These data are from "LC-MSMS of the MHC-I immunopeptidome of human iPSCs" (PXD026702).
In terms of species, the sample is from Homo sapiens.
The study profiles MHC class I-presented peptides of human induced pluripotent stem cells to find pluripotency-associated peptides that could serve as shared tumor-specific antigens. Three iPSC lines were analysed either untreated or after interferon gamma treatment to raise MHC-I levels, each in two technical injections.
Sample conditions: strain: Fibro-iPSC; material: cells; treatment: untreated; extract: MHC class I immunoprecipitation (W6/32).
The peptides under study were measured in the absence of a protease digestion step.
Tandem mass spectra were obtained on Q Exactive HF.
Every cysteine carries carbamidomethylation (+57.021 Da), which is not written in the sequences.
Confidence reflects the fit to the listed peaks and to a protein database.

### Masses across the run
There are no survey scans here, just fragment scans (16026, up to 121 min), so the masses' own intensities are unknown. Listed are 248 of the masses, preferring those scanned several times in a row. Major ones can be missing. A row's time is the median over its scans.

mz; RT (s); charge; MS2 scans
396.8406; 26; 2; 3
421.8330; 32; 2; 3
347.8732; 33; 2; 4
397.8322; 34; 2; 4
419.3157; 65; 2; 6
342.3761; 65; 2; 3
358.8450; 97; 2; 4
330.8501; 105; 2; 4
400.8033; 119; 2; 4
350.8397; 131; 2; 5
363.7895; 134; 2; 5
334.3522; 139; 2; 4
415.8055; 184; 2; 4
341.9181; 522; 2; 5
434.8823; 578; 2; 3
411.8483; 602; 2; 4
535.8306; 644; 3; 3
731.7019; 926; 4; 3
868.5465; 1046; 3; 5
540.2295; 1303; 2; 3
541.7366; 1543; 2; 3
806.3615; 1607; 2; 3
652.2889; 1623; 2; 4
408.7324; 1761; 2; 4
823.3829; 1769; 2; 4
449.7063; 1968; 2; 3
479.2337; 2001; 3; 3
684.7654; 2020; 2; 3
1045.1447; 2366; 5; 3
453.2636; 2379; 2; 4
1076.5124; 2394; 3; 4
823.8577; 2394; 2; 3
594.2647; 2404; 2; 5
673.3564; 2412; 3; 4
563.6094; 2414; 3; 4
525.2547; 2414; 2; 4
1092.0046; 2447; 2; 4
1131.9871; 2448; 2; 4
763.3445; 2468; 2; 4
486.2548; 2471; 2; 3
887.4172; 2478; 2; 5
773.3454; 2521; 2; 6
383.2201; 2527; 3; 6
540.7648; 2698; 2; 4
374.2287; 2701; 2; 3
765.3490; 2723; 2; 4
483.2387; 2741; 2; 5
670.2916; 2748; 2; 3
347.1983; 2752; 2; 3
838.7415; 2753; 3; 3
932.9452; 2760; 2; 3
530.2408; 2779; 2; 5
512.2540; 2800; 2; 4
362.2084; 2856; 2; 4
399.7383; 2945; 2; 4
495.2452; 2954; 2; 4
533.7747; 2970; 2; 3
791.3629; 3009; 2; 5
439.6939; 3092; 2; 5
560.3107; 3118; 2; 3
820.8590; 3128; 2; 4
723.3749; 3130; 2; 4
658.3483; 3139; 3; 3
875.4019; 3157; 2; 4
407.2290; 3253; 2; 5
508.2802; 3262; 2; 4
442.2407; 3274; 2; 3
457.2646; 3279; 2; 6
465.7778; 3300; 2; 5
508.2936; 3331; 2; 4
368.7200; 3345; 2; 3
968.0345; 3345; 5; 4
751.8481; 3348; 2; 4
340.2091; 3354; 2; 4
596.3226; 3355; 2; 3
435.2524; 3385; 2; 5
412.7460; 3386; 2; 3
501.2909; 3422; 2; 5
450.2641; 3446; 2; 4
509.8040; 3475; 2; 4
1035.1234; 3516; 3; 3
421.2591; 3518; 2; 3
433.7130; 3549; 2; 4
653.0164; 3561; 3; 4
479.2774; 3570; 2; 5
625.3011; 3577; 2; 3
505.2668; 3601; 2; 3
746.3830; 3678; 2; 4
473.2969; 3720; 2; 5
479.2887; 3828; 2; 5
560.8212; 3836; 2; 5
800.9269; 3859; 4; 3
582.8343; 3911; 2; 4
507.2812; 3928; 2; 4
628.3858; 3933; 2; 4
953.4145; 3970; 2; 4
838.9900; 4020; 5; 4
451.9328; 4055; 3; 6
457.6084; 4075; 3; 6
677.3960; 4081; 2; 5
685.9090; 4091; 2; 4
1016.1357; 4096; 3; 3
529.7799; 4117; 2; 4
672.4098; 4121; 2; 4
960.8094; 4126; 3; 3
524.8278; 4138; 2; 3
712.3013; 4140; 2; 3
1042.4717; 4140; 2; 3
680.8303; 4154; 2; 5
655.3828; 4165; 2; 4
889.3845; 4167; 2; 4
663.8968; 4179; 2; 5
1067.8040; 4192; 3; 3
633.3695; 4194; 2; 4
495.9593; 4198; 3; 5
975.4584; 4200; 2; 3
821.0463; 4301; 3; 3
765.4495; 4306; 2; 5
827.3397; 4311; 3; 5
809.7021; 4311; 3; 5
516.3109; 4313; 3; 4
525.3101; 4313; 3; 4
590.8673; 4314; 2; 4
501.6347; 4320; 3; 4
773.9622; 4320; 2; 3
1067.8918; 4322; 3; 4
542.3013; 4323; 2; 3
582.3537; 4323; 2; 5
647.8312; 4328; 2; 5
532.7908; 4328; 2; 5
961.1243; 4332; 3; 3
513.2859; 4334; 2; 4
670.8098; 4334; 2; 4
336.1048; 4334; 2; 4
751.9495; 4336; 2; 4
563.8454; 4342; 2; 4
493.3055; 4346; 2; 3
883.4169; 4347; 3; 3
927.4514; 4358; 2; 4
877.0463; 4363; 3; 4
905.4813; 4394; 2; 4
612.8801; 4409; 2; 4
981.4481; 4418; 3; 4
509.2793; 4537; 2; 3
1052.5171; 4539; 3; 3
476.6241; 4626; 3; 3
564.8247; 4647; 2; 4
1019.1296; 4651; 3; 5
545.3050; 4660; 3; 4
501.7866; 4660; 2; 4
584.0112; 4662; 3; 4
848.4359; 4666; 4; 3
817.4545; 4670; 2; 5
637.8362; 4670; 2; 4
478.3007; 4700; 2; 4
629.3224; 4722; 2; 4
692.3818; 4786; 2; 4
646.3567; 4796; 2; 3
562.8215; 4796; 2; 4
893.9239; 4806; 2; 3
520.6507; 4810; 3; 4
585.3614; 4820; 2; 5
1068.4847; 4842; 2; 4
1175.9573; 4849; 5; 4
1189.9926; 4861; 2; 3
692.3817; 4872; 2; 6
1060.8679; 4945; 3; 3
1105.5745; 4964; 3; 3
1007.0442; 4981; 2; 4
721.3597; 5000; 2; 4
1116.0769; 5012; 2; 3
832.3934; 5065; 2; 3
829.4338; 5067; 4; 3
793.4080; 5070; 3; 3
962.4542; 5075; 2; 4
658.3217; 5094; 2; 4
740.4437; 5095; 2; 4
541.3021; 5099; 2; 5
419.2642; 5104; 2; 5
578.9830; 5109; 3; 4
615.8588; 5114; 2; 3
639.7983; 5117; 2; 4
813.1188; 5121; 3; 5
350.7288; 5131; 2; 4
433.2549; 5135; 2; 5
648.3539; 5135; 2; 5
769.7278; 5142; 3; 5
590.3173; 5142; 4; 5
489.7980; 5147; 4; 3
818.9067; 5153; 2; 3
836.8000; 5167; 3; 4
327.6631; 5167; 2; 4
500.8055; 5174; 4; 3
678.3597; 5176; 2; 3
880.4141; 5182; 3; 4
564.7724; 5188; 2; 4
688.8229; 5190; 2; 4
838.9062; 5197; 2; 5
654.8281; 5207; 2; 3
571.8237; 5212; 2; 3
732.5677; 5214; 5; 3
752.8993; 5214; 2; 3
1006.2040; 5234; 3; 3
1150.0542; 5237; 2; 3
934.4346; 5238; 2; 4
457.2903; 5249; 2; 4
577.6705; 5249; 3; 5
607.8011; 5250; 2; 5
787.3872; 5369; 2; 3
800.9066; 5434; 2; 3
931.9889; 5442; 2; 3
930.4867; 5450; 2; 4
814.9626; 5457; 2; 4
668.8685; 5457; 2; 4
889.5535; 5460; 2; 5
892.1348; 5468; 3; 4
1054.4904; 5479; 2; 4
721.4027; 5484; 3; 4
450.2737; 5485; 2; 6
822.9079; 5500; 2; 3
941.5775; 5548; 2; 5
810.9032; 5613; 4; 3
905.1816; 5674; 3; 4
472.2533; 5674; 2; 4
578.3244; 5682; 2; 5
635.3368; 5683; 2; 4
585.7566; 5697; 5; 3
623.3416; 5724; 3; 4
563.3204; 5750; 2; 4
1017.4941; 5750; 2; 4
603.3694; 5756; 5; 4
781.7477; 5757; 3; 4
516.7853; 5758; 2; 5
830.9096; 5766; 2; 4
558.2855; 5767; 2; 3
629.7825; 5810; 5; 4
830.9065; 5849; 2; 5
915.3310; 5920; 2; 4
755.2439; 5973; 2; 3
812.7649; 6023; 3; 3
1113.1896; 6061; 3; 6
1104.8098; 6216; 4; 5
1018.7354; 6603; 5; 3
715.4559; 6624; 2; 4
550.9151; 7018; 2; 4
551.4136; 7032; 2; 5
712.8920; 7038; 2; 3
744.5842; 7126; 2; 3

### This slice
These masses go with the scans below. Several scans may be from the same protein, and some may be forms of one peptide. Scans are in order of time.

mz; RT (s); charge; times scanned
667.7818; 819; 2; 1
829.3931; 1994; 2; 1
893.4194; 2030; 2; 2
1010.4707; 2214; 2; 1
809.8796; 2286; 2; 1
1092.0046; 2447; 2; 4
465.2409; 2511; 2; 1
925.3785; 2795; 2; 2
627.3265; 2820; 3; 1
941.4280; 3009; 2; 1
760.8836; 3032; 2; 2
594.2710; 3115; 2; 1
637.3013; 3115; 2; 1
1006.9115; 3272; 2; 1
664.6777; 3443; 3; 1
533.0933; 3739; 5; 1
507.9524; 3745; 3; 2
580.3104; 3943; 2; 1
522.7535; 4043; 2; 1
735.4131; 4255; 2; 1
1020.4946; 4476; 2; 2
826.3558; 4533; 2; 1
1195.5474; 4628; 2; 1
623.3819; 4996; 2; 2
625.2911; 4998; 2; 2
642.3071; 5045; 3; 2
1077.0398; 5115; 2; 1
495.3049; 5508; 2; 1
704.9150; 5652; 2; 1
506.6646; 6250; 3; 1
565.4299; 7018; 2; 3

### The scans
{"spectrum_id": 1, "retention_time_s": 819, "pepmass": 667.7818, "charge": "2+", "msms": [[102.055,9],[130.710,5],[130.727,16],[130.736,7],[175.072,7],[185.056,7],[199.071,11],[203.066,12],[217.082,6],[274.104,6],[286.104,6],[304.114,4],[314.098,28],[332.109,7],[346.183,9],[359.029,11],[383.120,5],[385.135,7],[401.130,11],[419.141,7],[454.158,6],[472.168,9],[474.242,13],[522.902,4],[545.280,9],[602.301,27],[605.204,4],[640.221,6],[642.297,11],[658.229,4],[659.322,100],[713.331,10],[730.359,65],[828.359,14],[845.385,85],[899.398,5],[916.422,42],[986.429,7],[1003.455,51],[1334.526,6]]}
What each peak is: 346.183 (y3 +RGN), 474.242 (y4 +Q), 545.280 (y5 +A), 602.301 (y6 +G), 659.322 (y7 +G), 730.359 (y8 +A), 845.385 (y9 +D), 916.422 (y10 +A), 1003.455 (y11 +S), 203.066 (b2 +DS), 332.109 (b3 +E), 419.141 (b4 +S), 605.204 (b6 +AD), 642.297 (y7-17), 713.331 (y8-17), 828.359 (y9-17), 899.398 (y10-17), 986.429 (y11-17), 185.056 (b2-18), 314.098 (b3-18), 401.130 (b4-18), 472.168 (b5-18), 658.229 (b7-18), 175.072 (a2), 304.114 (a3), 199.071 (int SE-18), 217.082 (int SE), 274.104 (int SAD), 102.055 (immonium E)
Call: DSESADAGGAQRGN
Reliability: almost certain
From: Sorting nexin-9 (SNX9, Q9Y5X1)

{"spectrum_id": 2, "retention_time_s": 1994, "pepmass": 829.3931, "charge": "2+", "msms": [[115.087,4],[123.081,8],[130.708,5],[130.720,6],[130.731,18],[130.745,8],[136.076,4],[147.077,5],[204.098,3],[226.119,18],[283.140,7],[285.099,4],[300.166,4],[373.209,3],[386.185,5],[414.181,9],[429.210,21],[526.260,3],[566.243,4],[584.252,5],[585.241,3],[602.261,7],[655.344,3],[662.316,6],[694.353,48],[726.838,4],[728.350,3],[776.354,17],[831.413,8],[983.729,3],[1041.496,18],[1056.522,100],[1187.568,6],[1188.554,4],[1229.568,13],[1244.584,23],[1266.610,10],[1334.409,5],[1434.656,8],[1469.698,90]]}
What each peak is: 147.077 (y1 +Q), 204.098 (y2 +G), 429.210 (y4 +PQ), 694.353 (y7 +PPA), 831.413 (y8 +H), 1056.522 (y10 +PQ), 1187.568 (y11 +M), 1244.584 (y12 +G), 1469.698 (y14 +PQ), 602.261 (b6), 1229.568 (b12), 726.838 (y14-17^2), 584.252 (b6-18), 585.241 (b6-17), 226.119 (int PQ), 283.140 (int PQG), 414.181 (int PQGM)
Call: TSPQGMPQHPPAPQGQ
Reliability: almost certain
From: Far upstream element-binding protein 1 (FUBP1, Q96AE4)

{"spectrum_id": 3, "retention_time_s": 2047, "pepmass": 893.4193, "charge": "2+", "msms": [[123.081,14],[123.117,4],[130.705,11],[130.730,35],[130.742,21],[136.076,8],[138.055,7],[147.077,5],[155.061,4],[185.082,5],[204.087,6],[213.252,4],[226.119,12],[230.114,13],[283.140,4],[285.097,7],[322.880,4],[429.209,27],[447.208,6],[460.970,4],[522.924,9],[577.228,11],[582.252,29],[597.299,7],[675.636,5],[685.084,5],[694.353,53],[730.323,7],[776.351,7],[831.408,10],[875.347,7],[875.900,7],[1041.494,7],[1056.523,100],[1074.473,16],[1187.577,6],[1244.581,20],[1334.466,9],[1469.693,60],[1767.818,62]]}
Against scan 2, the neutral mass is about 128.05 Da heavier. Shared peaks include that scan's y1, y4, y7, y8, y10, y11, y12 and y14. Shifted by that mass: scan 2's b6 to 730.323 (b7 here).
What each peak is: 147.077 (y1 +Q), 429.209 (y4 +PQG), 597.299 (y6 +PA), 694.353 (y7 +P), 831.408 (y8 +H), 1056.523 (y10 +PQ), 1187.577 (y11 +M), 1244.581 (y12 +G), 1469.693 (y14 +PQ), 230.114 (b2 +QT), 730.323 (b7), 582.252 (b6-17), 1074.473 (b10-18), 226.119 (int PQ), 283.140 (int PQG)
Call: QTSPQGMPQHPPAPQGQ
Reliability: almost certain
From: Far upstream element-binding protein 1 (FUBP1, Q96AE4)

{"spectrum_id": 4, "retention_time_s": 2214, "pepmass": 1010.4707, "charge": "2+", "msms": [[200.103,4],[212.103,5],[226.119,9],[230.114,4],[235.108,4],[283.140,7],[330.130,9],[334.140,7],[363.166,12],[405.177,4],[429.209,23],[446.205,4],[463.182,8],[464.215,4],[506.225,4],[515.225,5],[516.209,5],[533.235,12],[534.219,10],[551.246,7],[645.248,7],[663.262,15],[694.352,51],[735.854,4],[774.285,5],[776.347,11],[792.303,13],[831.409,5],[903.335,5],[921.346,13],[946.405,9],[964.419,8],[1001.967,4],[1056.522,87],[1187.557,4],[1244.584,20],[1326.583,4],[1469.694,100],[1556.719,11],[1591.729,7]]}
Against scan 3, this peptide measures about 234.10 Da heavier. Recurring here: scan 3's y4, y7, y8, y10, y11, y12 and y14. Moved by the same mass: scan 3's b2 to 464.215 (b4 here), b7 to 964.419 (b9 here).
What each peak is: 429.209 (y4), 694.352 (y7 +PPA), 831.409 (y8 +H), 1056.522 (y10 +PQ), 1187.557 (y11 +M), 1244.584 (y12 +G), 1469.694 (y14 +PQ), 1556.719 (y15 +S), 235.108 (b2 +YA), 363.166 (b3 +Q), 464.215 (b4 +T), 551.246 (b5 +S), 964.419 (b9), 1326.583 (b12 +PQH), 1591.729 (b15 +PPA), 446.205 (b4-18), 533.235 (b5-18), 534.219 (b5-17), 946.405 (b9-18), 200.103 (int AQ), 212.103 (int QT-18), 226.119 (int PQ), 230.114 (int QT), 283.140 (int PQG)
Call: YAQTSPQGMPQHPPAPQGQ
Reliability: almost certain
From: Far upstream element-binding protein 1 (FUBP1, Q96AE4)

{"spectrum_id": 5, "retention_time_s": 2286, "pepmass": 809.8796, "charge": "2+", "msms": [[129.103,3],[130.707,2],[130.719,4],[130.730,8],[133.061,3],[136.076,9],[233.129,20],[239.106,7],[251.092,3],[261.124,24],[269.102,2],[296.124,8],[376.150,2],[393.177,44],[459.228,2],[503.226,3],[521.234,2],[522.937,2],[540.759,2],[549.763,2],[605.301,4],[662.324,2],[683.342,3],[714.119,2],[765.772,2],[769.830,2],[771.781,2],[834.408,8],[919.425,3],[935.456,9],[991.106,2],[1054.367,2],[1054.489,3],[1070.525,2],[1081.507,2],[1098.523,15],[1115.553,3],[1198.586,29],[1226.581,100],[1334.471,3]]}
What each peak is: 133.061 (y1 +N), 296.124 (y2 +Y), 393.177 (y3 +P), 521.234 (y4 +Q), 605.301 (b5), 834.408 (b7 +TQ), 935.456 (b8 +T), 1098.523 (b9 +Y), 549.763 (b9^2), 1226.581 (b10 +Q), 662.324 (b11^2 +P), 376.150 (y3-17), 503.226 (y4-18), 459.228 (b8-18^2), 1081.507 (b9-17), 540.759 (b9-18^2), 1070.525 (a9), 1198.586 (a10), 233.129 (int PY-28), 261.124 (int PY), 136.076 (immonium Y)
Call: VYRADTQTYQPYN
Reliability: almost certain
From: Enhancer of rudimentary homolog (ERH, P84090)

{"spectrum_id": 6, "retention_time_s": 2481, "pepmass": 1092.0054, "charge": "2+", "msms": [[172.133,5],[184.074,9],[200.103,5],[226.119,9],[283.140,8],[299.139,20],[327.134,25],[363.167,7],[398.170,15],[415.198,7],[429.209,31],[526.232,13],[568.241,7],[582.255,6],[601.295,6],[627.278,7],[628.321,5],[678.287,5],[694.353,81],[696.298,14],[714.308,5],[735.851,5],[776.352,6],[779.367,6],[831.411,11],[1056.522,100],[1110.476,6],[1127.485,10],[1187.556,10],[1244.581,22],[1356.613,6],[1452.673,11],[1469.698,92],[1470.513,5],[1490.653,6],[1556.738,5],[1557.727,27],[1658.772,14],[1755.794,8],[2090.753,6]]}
Against scan 4, this peptide measures about 163.07 Da heavier. Shared peaks include that scan's y4, y7, y8, y10, y11, y12, y14 and y15. Shifted by that mass: scan 4's b2 to 398.170 (b3 here), b3 to 526.232 (b4 here), b4 to 627.278 (b5 here), b5 to 714.308 (b6 here), b9 to 1127.485 (b10 here).
What each peak is: 429.209 (y4), 694.353 (y7 +PPA), 831.411 (y8 +H), 1056.522 (y10 +PQ), 1187.556 (y11 +M), 1244.581 (y12 +G), 1469.698 (y14 +PQ), 1556.738 (y15 +S), 327.134 (b2 +YY), 398.170 (b3 +A), 526.232 (b4 +Q), 627.278 (b5 +T), 714.308 (b6 +S), 1127.485 (b10), 1452.673 (y14-17), 696.298 (b6-18), 299.139 (a2), 200.103 (int AQ), 226.119 (int PQ), 283.140 (int PQG), 363.167 (int YAQ), 628.321 (int PQHPPA)
Call: YYAQTSPQGMPQHPPAPQGQ
Reliability: almost certain
From: Far upstream element-binding protein 1 (FUBP1, Q96AE4)

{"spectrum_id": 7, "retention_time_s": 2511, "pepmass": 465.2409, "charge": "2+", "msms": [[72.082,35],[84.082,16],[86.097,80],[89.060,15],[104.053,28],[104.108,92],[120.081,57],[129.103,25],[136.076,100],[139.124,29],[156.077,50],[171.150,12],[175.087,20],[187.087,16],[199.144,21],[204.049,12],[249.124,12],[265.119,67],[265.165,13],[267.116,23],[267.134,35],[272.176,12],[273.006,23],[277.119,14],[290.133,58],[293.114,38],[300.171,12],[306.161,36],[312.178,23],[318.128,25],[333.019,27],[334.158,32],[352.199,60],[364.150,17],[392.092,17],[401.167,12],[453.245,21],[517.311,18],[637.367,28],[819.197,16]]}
What each peak is: 156.077 (y1 +H), 352.199 (y3 +PV), 453.245 (y4 +T), 637.367 (y6 +AL), 293.114 (b2 +YE), 364.150 (b3 +A), 265.119 (a2), 72.082 (immonium V), 86.097 (immonium L/I), 136.076 (immonium Y)
Call: YEALTPVH
Reliability: almost certain
From: Cleavage and polyadenylation specificity factor subunit 3 (CPSF3, Q9UKF6)

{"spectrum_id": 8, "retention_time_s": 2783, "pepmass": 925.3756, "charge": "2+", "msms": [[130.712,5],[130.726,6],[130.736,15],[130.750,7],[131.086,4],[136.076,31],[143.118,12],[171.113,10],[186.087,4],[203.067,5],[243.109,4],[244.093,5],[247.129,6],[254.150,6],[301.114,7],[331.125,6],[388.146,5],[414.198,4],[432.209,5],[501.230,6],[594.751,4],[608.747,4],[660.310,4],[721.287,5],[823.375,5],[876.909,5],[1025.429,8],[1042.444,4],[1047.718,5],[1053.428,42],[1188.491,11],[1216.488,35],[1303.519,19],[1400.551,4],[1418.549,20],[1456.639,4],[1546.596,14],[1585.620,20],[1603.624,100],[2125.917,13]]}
What each peak is: 247.129 (y2 +ID), 432.209 (y4 +QG), 1456.639 (y12), 1053.428 (b8), 1216.488 (b9 +Y), 608.747 (b9^2), 1303.519 (b10 +S), 1418.549 (b11 +D), 1546.596 (b12 +Q), 1603.624 (b13 +G), 414.198 (y4-18), 1400.551 (b11-18), 1585.620 (b13-18), 203.067 (a2), 1025.429 (a8), 1188.491 (a9), 143.118 (int GI-28), 171.113 (int GI), 186.087 (int QG), 244.093 (int DQ), 301.114 (int DQG), 331.125 (int SDQ), 388.146 (int SDQG), 660.310 (int PRDYQ), 823.375 (int PRDYQY), 136.076 (immonium Y)
Call: DDYPRDYQYSDQGID
Reliability: almost certain
From: Calponin-3 (CNN3, Q15417)

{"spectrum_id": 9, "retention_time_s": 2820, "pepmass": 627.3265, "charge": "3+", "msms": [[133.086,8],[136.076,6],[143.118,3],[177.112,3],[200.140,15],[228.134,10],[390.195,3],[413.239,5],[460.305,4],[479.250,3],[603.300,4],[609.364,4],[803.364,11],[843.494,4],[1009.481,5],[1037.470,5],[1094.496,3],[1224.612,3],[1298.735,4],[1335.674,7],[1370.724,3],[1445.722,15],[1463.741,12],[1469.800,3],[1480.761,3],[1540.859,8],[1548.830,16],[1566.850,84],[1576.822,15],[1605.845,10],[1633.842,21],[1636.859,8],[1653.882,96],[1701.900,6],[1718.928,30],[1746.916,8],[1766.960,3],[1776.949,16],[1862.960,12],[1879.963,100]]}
What each peak is: 843.494 (y8), 803.364 (b7), 1037.470 (b9 +PH), 1094.496 (b10 +G), 1335.674 (b12 +LK), 1463.741 (b13 +Q), 1576.822 (b14 +I), 1633.842 (b15 +G), 1746.916 (b16 +L), 413.239 (y8-18^2), 1445.722 (b13-18), 1009.481 (a9), 1548.830 (a14), 1605.845 (a15), 1718.928 (a16), 1879.963 (p)
Call: [Acetyl]-SSTRSQNPHGLKQIGLD
Reliability: almost certain
From: Cullin-1 (CUL1, Q13616)

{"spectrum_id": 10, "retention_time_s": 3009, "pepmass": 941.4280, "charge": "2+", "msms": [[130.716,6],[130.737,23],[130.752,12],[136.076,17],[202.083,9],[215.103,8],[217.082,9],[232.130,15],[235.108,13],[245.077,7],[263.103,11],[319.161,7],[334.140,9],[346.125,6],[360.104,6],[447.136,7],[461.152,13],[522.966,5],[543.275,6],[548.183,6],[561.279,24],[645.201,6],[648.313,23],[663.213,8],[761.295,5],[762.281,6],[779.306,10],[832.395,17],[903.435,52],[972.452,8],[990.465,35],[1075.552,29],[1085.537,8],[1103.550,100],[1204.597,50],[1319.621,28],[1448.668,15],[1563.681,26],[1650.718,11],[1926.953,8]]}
What each peak is: 232.130 (y2 +NV), 319.161 (y3 +S), 779.306 (y7), 263.103 (b2 +DF), 334.140 (b3 +A), 561.279 (b5 +AR), 648.313 (b6 +S), 832.395 (b8 +PS), 903.435 (b9 +A), 990.465 (b10 +S), 1103.550 (b11 +I), 1204.597 (b12 +T), 1319.621 (b13 +D), 1448.668 (b14 +E), 1563.681 (b15 +D), 1650.718 (b16 +S), 215.103 (y2-17), 761.295 (y7-18), 762.281 (y7-17), 972.452 (b10-18), 1085.537 (b11-18), 235.108 (a2), 1075.552 (a11), 202.083 (int SN), 217.082 (int TD), 245.077 (int DE), 346.125 (int TDE), 360.104 (int DED), 447.136 (int DEDS), 461.152 (int TDED)
Call: DFAARSPSASITDEDSNV
Reliability: almost certain
From: Liprin-beta-1 (PPFIBP1, Q86W92)

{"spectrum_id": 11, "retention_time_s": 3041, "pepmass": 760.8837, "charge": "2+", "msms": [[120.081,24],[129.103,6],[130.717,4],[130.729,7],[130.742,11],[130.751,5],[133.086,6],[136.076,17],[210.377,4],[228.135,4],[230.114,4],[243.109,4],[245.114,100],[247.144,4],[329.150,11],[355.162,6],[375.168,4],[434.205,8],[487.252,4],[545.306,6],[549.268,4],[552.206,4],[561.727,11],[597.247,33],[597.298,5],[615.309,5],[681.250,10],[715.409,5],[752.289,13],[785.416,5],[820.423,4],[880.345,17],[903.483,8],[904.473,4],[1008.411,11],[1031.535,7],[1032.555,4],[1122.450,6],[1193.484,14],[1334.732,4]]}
What each peak is: 245.114 (y2 +PE), 549.268 (b6), 820.423 (b9 +IGT), 355.162 (y3-18), 375.168 (b4-18), 1031.535 (b11-18), 228.135 (int AVG), 230.114 (int ASA), 136.076 (immonium Y)
Call: YASAVGIGTTQVQPE
Reliability: about even
From: MICOS complex subunit MIC60 (IMMT, Q16891), if the peptide is right

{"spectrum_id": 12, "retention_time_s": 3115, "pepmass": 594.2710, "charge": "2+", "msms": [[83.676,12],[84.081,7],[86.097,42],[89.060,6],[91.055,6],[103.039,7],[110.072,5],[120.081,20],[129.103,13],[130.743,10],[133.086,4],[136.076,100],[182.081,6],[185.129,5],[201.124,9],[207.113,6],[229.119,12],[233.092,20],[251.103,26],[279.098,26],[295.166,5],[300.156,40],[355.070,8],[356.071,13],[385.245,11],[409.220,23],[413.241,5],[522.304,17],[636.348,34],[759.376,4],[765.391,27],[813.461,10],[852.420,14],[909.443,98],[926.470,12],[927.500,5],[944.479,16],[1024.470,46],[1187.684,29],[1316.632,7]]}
What each peak is: 409.220 (y3 +SRF), 522.304 (y4 +L), 636.348 (y5 +N), 765.391 (y6 +E), 852.420 (y7 +S), 909.443 (y8 +G), 1024.470 (y9 +D), 279.098 (b2 +YD), 251.103 (a2), 201.124 (int LS), 86.097 (immonium L/I), 120.081 (immonium F), 136.076 (immonium Y)
Call: YDGSENLSRF
Reliability: almost certain
From: UBAP1-MVB12-associated (UMA)-domain containing protein 1 (UMAD1, C9J7I0)

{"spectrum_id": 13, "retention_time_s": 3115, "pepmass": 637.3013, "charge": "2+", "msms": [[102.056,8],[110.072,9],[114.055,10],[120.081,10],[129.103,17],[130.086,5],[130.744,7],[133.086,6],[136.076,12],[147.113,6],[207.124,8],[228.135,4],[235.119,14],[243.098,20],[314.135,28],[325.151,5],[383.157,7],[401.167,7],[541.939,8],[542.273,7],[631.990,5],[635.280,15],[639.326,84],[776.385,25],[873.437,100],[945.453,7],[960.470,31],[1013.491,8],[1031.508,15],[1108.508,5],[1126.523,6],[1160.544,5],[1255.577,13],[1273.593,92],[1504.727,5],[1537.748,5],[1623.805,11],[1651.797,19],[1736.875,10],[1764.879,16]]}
What each peak is: 542.273 (y4), 639.326 (y5 +P), 776.385 (y6 +H), 873.437 (y7 +P), 960.470 (y8 +S), 1031.508 (y9 +A), 1160.544 (y10 +E), 114.055 (b1 +[Acetyl]-A), 243.098 (b2 +E), 314.135 (b3 +A), 401.167 (b4 +S), 635.280 (b6 +PH), 945.453 (b9 +PGR), 1108.508 (b10 +Y), 1013.491 (y9-18), 383.157 (b4-18), 1273.593 (p), 207.124 (int PH-28), 235.119 (int PH), 102.056 (immonium E), 110.072 (immonium H), 120.081 (immonium F), 136.076 (immonium Y)
Call: [Acetyl]-AEASPHPGRYF
Reliability: almost certain
From: E3 ubiquitin-protein ligase RNF126 (RNF126, Q9BV68)

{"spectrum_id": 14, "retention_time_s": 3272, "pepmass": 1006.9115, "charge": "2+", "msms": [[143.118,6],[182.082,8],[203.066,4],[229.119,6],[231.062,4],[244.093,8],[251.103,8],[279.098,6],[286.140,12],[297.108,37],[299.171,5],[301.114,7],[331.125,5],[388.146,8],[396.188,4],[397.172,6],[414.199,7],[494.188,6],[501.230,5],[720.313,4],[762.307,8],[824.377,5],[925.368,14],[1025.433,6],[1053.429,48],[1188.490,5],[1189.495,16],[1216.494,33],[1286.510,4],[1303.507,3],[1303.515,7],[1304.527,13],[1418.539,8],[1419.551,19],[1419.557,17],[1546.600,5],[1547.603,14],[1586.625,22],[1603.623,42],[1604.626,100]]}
Against scan 8, the neutral mass is about 163.07 Da heavier. Shared peaks include scan 8's b8, b9, b10, b11, b12 and b13.
What each peak is: 182.082 (y1 +Y), 297.108 (y2 +D), 231.062 (b2 +DD), 762.307 (b6), 925.368 (b7 +Y), 1053.429 (b8 +Q), 1216.494 (b9 +Y), 1303.515 (b10 +S), 1418.539 (b11 +D), 1546.600 (b12 +Q), 1603.623 (b13 +G), 279.098 (y2-18), 1286.510 (b10-17), 203.066 (a2), 1025.433 (a8), 1188.490 (a9), 229.119 (int ID), 244.093 (int DQ), 251.103 (int YS), 286.140 (int GID), 299.171 (int QGI), 301.114 (int DQG), 331.125 (int SDQ), 388.146 (int SDQG), 414.199 (int DQGI), 494.188 (int QYSD)
Call: DDYPRDYQYSDQGIDY
Reliability: almost certain
From: Calponin-3 (CNN3, Q15417)

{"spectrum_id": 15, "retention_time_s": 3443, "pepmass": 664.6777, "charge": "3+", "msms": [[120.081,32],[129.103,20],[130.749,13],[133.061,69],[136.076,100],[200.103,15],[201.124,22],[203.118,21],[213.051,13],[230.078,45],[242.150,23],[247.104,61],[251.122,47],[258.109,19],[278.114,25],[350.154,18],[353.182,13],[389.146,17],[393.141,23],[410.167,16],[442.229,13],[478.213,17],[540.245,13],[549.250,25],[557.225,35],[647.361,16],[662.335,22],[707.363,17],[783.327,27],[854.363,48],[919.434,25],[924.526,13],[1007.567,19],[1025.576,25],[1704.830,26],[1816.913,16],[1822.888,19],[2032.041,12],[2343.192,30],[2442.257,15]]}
What each peak is: 540.245 (y4), 783.327 (y6 +NE), 854.363 (y7 +A), 924.526 (b10), 1025.576 (b11 +T), 1704.830 (y16-18), 1007.567 (b11-18), 242.150 (int AVA), 136.076 (immonium Y)
Call: VAVARAGGIETIANEYSDR
Reliability: highly likely
From: Heat shock 70 kDa protein 4 (HSPA4, P34932)

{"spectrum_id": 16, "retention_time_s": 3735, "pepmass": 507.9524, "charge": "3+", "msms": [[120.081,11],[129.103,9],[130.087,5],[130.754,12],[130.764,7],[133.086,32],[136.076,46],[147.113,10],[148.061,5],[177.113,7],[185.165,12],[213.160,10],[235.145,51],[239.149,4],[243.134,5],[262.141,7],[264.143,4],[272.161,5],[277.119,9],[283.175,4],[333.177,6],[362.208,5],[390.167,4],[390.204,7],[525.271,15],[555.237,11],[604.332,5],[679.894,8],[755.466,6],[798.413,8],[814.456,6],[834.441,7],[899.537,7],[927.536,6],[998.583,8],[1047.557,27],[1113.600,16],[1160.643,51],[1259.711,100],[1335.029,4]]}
What each peak is: 147.113 (y1 +K), 262.141 (y2 +D), 333.177 (y3 +A), 834.441 (y8), 1047.557 (y10 +GR), 1160.643 (y11 +L), 1259.711 (y12 +V), 679.894 (y13^2 +V), 362.208 (b3 +YVV), 129.103 (y1-18), 130.087 (y1-17), 235.145 (a2), 185.165 (int VL-28), 213.160 (int VL), 272.161 (int SIA), 120.081 (immonium F), 136.076 (immonium Y)
Call: YVVLGRPGFSIADK
Reliability: almost certain
From: Large ribosomal subunit protein uL5 (RPL11, P62913)

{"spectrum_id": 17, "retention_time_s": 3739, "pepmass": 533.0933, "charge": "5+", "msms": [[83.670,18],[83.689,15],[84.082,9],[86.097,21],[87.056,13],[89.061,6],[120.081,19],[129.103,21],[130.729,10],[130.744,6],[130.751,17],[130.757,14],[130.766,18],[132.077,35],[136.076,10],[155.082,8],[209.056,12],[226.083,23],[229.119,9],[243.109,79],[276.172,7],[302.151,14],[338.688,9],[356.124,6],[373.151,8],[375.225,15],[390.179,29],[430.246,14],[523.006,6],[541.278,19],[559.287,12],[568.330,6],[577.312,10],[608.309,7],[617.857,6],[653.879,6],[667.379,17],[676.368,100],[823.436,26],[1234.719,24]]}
What each peak is: nothing assigned
Call: unidentified

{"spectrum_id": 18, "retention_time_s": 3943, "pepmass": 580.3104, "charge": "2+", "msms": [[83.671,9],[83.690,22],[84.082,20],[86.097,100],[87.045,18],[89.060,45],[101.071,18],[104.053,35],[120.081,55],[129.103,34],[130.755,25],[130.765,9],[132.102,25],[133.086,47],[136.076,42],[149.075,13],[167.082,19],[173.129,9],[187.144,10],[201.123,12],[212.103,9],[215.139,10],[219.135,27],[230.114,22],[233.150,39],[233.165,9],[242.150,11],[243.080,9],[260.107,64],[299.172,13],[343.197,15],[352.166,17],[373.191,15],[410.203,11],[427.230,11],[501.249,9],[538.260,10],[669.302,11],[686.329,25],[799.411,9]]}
What each peak is: 132.102 (y1 +L), 233.150 (y2 +T), 260.107 (b2 +MQ), 373.191 (b3 +I), 501.249 (b4 +Q), 686.329 (b6 +QG), 799.411 (b7 +L), 215.139 (y2-18), 343.197 (y3-18), 243.080 (b2-17), 669.302 (b6-17), 212.103 (int QT-18), 230.114 (int QT), 242.150 (int QI), 299.172 (int QGL), 427.230 (int IQQG), 86.097 (immonium L/I), 101.071 (immonium Q), 104.053 (immonium M)
Call: MQIQQGLQTL
Reliability: almost certain
From: Ubiquilin-2 (UBQLN2, Q9UHD9)

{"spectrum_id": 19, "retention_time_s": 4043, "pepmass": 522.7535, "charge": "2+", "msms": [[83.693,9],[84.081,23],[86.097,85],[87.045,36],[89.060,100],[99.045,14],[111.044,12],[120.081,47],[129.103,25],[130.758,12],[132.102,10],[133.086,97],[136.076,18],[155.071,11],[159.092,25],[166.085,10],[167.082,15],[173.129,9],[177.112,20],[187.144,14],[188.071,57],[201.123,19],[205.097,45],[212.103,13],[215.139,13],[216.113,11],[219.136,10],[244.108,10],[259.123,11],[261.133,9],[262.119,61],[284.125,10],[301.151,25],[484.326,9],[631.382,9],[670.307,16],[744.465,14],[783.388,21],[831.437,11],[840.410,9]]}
What each peak is: 205.097 (y1 +W), 262.119 (y2 +G), 670.307 (b6), 783.388 (b7 +L), 840.410 (b8 +G), 244.108 (y2-18), 84.081 (immonium K-17), 86.097 (immonium L/I), 159.092 (immonium W)
Call: DPDKDVLGW
Reliability: highly likely
From: Serine/threonine-protein phosphatase PP1-gamma catalytic subunit (PPP1CC, P36873)

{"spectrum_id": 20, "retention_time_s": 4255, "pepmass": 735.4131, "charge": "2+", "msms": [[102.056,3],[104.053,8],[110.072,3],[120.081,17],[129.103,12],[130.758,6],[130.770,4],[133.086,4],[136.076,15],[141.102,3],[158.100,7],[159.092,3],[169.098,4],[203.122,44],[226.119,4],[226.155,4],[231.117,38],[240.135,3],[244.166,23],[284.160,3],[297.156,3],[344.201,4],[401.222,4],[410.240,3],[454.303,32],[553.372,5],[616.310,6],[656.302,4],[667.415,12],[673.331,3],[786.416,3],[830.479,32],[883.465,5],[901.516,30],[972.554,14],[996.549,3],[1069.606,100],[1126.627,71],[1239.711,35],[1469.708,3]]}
What each peak is: 244.166 (y2 +PK), 454.303 (y4 +PL), 553.372 (y5 +V), 667.415 (y6 +N), 830.479 (y7 +Y), 901.516 (y8 +A), 972.554 (y9 +A), 1069.606 (y10 +P), 1126.627 (y11 +G), 1239.711 (y12 +L), 231.117 (b2 +MV), 344.201 (b3 +L), 401.222 (b4 +G), 129.103 (y1-18), 226.155 (y2-18), 203.122 (a2), 141.102 (int PA-28), 169.098 (int PA), 226.119 (int GPA), 240.135 (int PAA), 297.156 (int GPAA), 616.310 (int PAAYNV), 104.053 (immonium M), 136.076 (immonium Y)
Call: MVLGPAAYNVPLPK
Reliability: almost certain
From: MICOS complex subunit MIC60 (IMMT, Q16891)

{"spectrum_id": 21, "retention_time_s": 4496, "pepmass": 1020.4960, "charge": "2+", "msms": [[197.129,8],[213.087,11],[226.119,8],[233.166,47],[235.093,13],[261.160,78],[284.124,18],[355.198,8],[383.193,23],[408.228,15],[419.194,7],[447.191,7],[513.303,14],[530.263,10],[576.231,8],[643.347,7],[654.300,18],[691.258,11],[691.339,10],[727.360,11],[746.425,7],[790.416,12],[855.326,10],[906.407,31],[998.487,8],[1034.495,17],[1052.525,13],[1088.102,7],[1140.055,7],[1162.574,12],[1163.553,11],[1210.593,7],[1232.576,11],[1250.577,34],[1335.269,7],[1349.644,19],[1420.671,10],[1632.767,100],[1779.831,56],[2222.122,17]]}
What each peak is: 235.093 (y2 +TD), 906.407 (y9), 1034.495 (y10 +K), 1163.553 (y11 +E), 1250.577 (y12 +S), 1349.644 (y13 +V), 1420.671 (y14 +A), 1632.767 (y16 +PD), 1779.831 (y17 +F), 261.160 (b2 +FL), 408.228 (b3 +F), 691.339 (b6 +PDA), 790.416 (b7 +V), 1232.576 (y12-18), 233.166 (a2), 213.087 (int PD), 284.124 (int PDA), 355.198 (int EKP), 383.193 (int PDAV)
Call: FLFPDAVSEKPLDGTTSTD
Reliability: almost certain
From: Rab3 GTPase-activating protein catalytic subunit (RAB3GAP1, Q15042)

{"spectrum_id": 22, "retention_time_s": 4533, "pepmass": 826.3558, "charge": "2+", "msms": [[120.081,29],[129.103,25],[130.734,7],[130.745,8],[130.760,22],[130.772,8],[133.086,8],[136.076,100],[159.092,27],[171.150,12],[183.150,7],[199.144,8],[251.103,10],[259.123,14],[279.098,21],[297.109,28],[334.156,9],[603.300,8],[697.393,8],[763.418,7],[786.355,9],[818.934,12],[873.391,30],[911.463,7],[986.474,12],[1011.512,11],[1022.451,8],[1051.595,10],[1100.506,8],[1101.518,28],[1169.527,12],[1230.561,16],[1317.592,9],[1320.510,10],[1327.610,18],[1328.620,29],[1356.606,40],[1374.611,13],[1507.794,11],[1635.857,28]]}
Compared with scan 12, this peptide measures about 464.17 Da heavier. Recurring here: that scan's b2. Shifted by that mass: scan 12's y3 to 873.391 (y6 here), y4 to 986.474 (y7 here), y5 to 1100.506 (y8 here).
What each peak is: 297.109 (y2 +YD), 786.355 (y5 +RFW), 873.391 (y6 +S), 986.474 (y7 +L), 1100.506 (y8 +N), 279.098 (b2 +YD), 1022.451 (b9), 1169.527 (b10 +F), 251.103 (a2), 334.156 (int FW), 120.081 (immonium F), 136.076 (immonium Y), 159.092 (immonium W)
Call: YDGSENLSRFWYD
Reliability: almost certain
From: UBAP1-MVB12-associated (UMA)-domain containing protein 1 (UMAD1, C9J7I0)

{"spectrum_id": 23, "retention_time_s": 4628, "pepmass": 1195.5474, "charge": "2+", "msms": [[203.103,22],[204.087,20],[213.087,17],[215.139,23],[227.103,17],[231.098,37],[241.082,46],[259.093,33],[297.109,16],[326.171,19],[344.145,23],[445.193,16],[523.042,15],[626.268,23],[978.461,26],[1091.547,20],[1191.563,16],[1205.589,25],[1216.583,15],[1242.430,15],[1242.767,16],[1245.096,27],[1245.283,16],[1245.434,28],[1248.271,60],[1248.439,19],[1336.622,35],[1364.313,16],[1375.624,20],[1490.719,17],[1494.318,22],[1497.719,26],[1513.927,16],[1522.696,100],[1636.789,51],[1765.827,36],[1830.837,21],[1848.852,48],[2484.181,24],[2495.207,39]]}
What each peak is: 297.109 (y2 +DY), 626.268 (y5 +TLD), 978.461 (b9), 1091.547 (b10 +L), 1205.589 (b11 +N), 1336.622 (b12 +M), 1522.696 (b14 +GE), 1375.624 (b13-18), 1848.852 (b17-17), 344.145 (int LDD), 445.193 (int TLDD)
Call: FSVNASSERLNMGEIETLDDY
Reliability: highly likely
From: GRB10-interacting GYF protein 2 (GIGYF2, Q6Y7W6)

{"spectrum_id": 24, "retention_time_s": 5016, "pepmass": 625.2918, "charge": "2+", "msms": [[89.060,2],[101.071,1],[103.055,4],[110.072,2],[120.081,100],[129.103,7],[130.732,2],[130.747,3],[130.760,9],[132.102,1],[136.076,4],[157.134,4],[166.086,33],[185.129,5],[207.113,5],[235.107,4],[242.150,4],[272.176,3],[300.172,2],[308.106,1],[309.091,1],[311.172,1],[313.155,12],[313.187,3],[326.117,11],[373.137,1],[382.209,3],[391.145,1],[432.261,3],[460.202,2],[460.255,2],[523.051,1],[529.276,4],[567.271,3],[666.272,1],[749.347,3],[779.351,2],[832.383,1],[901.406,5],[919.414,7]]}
What each peak is: 166.086 (y1 +F), 313.155 (y2 +F), 185.129 (b2 +LA), 242.150 (b3 +G), 313.187 (b4 +A), 460.255 (b5 +F), 749.347 (b8 +SSD), 529.276 (b6-18), 832.383 (b9-18), 919.414 (b10-18), 157.134 (a2), 432.261 (a5), 207.113 (int FS-28), 235.107 (int FS), 391.145 (int SSDT), 120.081 (immonium F)
Call: LAGAFSSDTSFF
Reliability: almost certain
From: Rab3 GTPase-activating protein catalytic subunit (RAB3GAP1, Q15042)

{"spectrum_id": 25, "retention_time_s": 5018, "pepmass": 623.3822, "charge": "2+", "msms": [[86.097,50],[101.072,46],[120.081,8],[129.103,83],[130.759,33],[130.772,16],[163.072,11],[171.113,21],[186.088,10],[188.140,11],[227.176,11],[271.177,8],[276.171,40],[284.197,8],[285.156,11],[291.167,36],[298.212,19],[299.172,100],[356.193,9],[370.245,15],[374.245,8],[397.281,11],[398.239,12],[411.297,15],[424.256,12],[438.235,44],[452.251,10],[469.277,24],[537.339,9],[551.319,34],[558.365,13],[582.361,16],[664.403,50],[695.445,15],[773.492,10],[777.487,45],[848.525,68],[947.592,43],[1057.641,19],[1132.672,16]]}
What each peak is: 163.072 (y2 +SG), 291.167 (y3 +K), 438.235 (y4 +F), 551.319 (y5 +L), 664.403 (y6 +L), 777.487 (y7 +I), 848.525 (y8 +A), 947.592 (y9 +V), 1132.672 (y11 +GQ), 171.113 (b2 +LG), 299.172 (b3 +Q), 398.239 (b4 +V), 469.277 (b5 +A), 582.361 (b6 +I), 695.445 (b7 +L), 1057.641 (y10-18), 452.251 (b5-17), 271.177 (a3), 370.245 (a4), 186.088 (int GQ), 227.176 (int IL), 276.171 (int FK), 284.197 (int VAI), 285.156 (int GQV), 298.212 (int AIL), 356.193 (int GQVA), 374.245 (int LLF), 397.281 (int VAIL), 411.297 (int AILL), 86.097 (immonium L/I), 101.072 (immonium Q), 120.081 (immonium F)
Call: LGQVAILLFKSG
Reliability: almost certain
From: Dynein light chain 1, cytoplasmic (DYNLL1, P63167) (or a close relative)

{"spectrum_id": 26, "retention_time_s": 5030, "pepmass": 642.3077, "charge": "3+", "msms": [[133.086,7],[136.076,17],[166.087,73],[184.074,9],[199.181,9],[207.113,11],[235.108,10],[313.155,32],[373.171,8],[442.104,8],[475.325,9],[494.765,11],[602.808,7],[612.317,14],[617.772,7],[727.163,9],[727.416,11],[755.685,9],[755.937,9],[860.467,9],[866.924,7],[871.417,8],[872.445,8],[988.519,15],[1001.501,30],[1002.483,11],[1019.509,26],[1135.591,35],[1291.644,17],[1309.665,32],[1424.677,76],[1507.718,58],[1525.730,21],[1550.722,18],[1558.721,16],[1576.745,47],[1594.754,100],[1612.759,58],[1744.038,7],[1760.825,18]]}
Against scan 24, the neutral mass is about 675.33 Da heavier. The peaks in common include that scan's y1 and y2. Shifted by that mass: that scan's b2 to 860.467 (b7 here), b4 to 988.519 (b9 here), b5 to 1135.591 (b10 here), b8 to 1424.677 (b13 here).
What each peak is: 166.087 (y1 +F), 313.155 (y2 +F), 373.171 (b3 +KED), 860.467 (b7), 988.519 (b9 +GA), 494.765 (b9^2), 1135.591 (b10 +F), 1309.665 (b12 +SS), 1424.677 (b13 +D), 1525.730 (b14 +T), 1612.759 (b15 +S), 602.808 (b11-18^2), 1291.644 (b12-18), 1507.718 (b14-18), 1594.754 (b15-18), 871.417 (b16-18^2), 207.113 (int FS-28), 235.108 (int FS)
Call: KEDFRLAGAFSSDTSFF
Reliability: almost certain
From: Rab3 GTPase-activating protein catalytic subunit (RAB3GAP1, Q15042)

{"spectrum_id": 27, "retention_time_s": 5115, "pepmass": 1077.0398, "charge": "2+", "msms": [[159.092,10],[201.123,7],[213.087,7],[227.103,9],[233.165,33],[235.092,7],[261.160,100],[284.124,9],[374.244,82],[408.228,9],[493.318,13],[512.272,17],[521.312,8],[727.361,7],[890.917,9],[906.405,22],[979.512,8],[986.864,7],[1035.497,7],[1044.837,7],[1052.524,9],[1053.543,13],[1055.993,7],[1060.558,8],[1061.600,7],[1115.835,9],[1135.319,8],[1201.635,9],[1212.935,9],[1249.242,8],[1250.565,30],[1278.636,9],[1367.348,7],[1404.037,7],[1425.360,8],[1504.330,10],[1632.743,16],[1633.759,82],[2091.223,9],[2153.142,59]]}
Compared with scan 21, the neutral mass is about 113.09 Da heavier. Shared peaks include scan 21's y2, y9 and y12. Moved by the same mass: scan 21's b2 to 374.244 (b3 here), b3 to 521.312 (b4 here).
What each peak is: 235.092 (y2 +TD), 906.405 (y9), 1250.565 (y12 +SEK), 261.160 (b2 +LF), 374.244 (b3 +L), 521.312 (b4 +F), 233.165 (a2), 493.318 (a4), 213.087 (int PD), 284.124 (int PDA), 408.228 (int FLF)
Call: LFLFPDAVSEKPLDGTTSTD
Reliability: highly likely
From: Rab3 GTPase-activating protein catalytic subunit (RAB3GAP1, Q15042)

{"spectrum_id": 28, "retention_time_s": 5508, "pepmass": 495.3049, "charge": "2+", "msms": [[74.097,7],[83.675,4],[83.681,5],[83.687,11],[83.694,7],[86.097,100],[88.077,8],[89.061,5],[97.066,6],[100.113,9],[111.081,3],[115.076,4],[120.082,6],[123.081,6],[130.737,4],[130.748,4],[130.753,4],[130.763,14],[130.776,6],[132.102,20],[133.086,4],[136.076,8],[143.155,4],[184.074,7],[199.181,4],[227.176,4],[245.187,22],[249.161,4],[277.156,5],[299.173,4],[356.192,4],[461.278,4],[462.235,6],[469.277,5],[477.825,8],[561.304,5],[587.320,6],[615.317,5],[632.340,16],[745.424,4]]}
What each peak is: 132.102 (y1 +L), 245.187 (y2 +L), 277.156 (b2 +YL), 462.235 (b4 +GQ), 561.304 (b5 +V), 632.340 (b6 +A), 745.424 (b7 +I), 227.176 (y2-18), 615.317 (b6-17), 249.161 (a2), 299.173 (int LGQ), 356.192 (int GQVA), 86.097 (immonium L/I), 136.076 (immonium Y)
Call: YLGQVAILL
Reliability: almost certain
From: Dynein light chain 1, cytoplasmic (DYNLL1, P63167) (or a close relative)

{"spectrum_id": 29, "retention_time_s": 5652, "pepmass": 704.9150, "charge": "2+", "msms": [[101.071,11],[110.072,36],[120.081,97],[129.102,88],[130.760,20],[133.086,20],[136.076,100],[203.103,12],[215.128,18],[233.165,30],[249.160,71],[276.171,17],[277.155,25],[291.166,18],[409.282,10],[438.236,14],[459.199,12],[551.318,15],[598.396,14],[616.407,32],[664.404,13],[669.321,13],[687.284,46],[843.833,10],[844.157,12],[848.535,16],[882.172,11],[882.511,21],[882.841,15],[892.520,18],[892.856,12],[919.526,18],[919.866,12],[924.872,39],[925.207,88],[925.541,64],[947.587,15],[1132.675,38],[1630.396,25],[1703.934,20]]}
Relative to scan 25, the neutral mass is about 163.07 Da heavier. Shared peaks include scan 25's y3, y4, y5, y6, y8, y9 and y11.
What each peak is: 291.166 (y3 +KSG), 438.236 (y4 +F), 551.318 (y5 +L), 664.404 (y6 +L), 848.535 (y8 +AI), 947.587 (y9 +V), 1132.675 (y11 +GQ), 277.155 (b2 +YL), 249.160 (a2), 101.071 (immonium Q), 120.081 (immonium F), 136.076 (immonium Y)
Call: YLGQVAILLFKSG
Reliability: almost certain
From: Dynein light chain 1, cytoplasmic (DYNLL1, P63167) (or a close relative)

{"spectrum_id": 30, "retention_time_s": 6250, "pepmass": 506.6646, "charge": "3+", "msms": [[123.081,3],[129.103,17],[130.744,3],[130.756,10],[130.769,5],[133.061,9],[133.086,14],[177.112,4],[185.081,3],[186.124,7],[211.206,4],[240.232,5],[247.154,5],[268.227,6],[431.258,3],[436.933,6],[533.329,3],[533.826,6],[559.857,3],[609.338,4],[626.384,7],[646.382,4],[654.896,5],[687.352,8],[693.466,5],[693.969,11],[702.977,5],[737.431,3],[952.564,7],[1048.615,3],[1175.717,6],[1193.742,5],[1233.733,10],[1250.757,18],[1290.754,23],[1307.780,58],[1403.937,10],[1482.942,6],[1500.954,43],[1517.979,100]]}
What each peak is: nothing assigned
Call: not identified

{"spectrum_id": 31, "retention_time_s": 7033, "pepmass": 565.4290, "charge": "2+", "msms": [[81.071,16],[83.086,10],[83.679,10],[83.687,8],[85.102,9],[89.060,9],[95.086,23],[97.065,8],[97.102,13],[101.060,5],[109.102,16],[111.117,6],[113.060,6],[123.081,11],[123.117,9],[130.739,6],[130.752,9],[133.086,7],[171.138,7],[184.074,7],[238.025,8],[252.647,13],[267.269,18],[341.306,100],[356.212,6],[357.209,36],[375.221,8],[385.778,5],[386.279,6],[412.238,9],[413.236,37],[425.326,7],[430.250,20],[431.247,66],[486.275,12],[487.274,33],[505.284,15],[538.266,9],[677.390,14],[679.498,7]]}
What each peak is: nothing assigned
Call: unidentified

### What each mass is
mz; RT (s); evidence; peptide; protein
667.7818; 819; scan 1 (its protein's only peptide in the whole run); DSESADAGGAQRGN; SNX9 (rests on one peptide)
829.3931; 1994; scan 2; TSPQGMPQHPPAPQGQ; FUBP1
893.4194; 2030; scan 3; QTSPQGMPQHPPAPQGQ; FUBP1
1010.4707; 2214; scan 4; YAQTSPQGMPQHPPAPQGQ; FUBP1
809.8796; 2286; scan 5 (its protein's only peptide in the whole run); VYRADTQTYQPYN; ERH (rests on one peptide)
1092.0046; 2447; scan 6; YYAQTSPQGMPQHPPAPQGQ; FUBP1
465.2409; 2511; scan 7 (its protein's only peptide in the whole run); YEALTPVH; CPSF3 (rests on one peptide)
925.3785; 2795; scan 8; DDYPRDYQYSDQGID; CNN3
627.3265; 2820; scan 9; [Acetyl]-SSTRSQNPHGLKQIGLD; CUL1
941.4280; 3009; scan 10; DFAARSPSASITDEDSNV; PPFIBP1
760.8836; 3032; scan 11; YASAVGIGTTQVQPE (uncertain); IMMT, if the peptide is right
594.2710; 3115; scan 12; YDGSENLSRF; UMAD1
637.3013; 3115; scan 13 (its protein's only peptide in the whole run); [Acetyl]-AEASPHPGRYF; RNF126 (rests on one peptide)
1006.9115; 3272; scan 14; DDYPRDYQYSDQGIDY; CNN3
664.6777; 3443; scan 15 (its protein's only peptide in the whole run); VAVARAGGIETIANEYSDR; HSPA4 (rests on one peptide)
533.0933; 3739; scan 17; no label; -
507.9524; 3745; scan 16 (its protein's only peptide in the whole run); YVVLGRPGFSIADK; RPL11 (rests on one peptide)
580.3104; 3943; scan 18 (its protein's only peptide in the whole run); MQIQQGLQTL; UBQLN2 (rests on one peptide)
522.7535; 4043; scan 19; DPDKDVLGW; PPP1CC
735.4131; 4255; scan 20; MVLGPAAYNVPLPK; IMMT
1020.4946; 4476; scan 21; FLFPDAVSEKPLDGTTSTD; RAB3GAP1
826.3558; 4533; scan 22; YDGSENLSRFWYD; UMAD1
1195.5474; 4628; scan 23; FSVNASSERLNMGEIETLDDY; GIGYF2
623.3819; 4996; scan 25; LGQVAILLFKSG; DYNLL1 (or a close relative)
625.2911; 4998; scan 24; LAGAFSSDTSFF; RAB3GAP1
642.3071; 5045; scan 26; KEDFRLAGAFSSDTSFF; RAB3GAP1
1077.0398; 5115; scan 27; LFLFPDAVSEKPLDGTTSTD; RAB3GAP1
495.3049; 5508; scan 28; YLGQVAILL; DYNLL1 (or a close relative)
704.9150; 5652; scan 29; YLGQVAILLFKSG; DYNLL1 (or a close relative)
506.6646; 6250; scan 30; no label; -
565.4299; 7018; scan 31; no label; -

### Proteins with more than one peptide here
- Scans 2, 3, 4 and 6: 4 peptides of Far upstream element-binding protein 1 (FUBP1, Q96AE4). These scans cover residues 625-644 of its 644 residues.
- Scans 8 and 14: 2 peptides of Calponin-3 (CNN3, Q15417). These scans cover residues 314-329 of its 329 residues.
- Scans 12 and 22: 2 peptides of UBAP1-MVB12-associated (UMA)-domain containing protein 1 (UMAD1, C9J7I0). These scans cover residues 114-126 of its 137 residues.
- Scans 21, 24, 26 and 27: 4 peptides of Rab3 GTPase-activating protein catalytic subunit (RAB3GAP1, Q15042). These scans cover residues 412-431 and 965-981 of its 981 residues.
- Scans 25, 28 and 29: 3 peptides of Dynein light chain 1, cytoplasmic (DYNLL1, P63167). These scans cover residues 77-89 of its 89 residues. Each could also come from a close relative.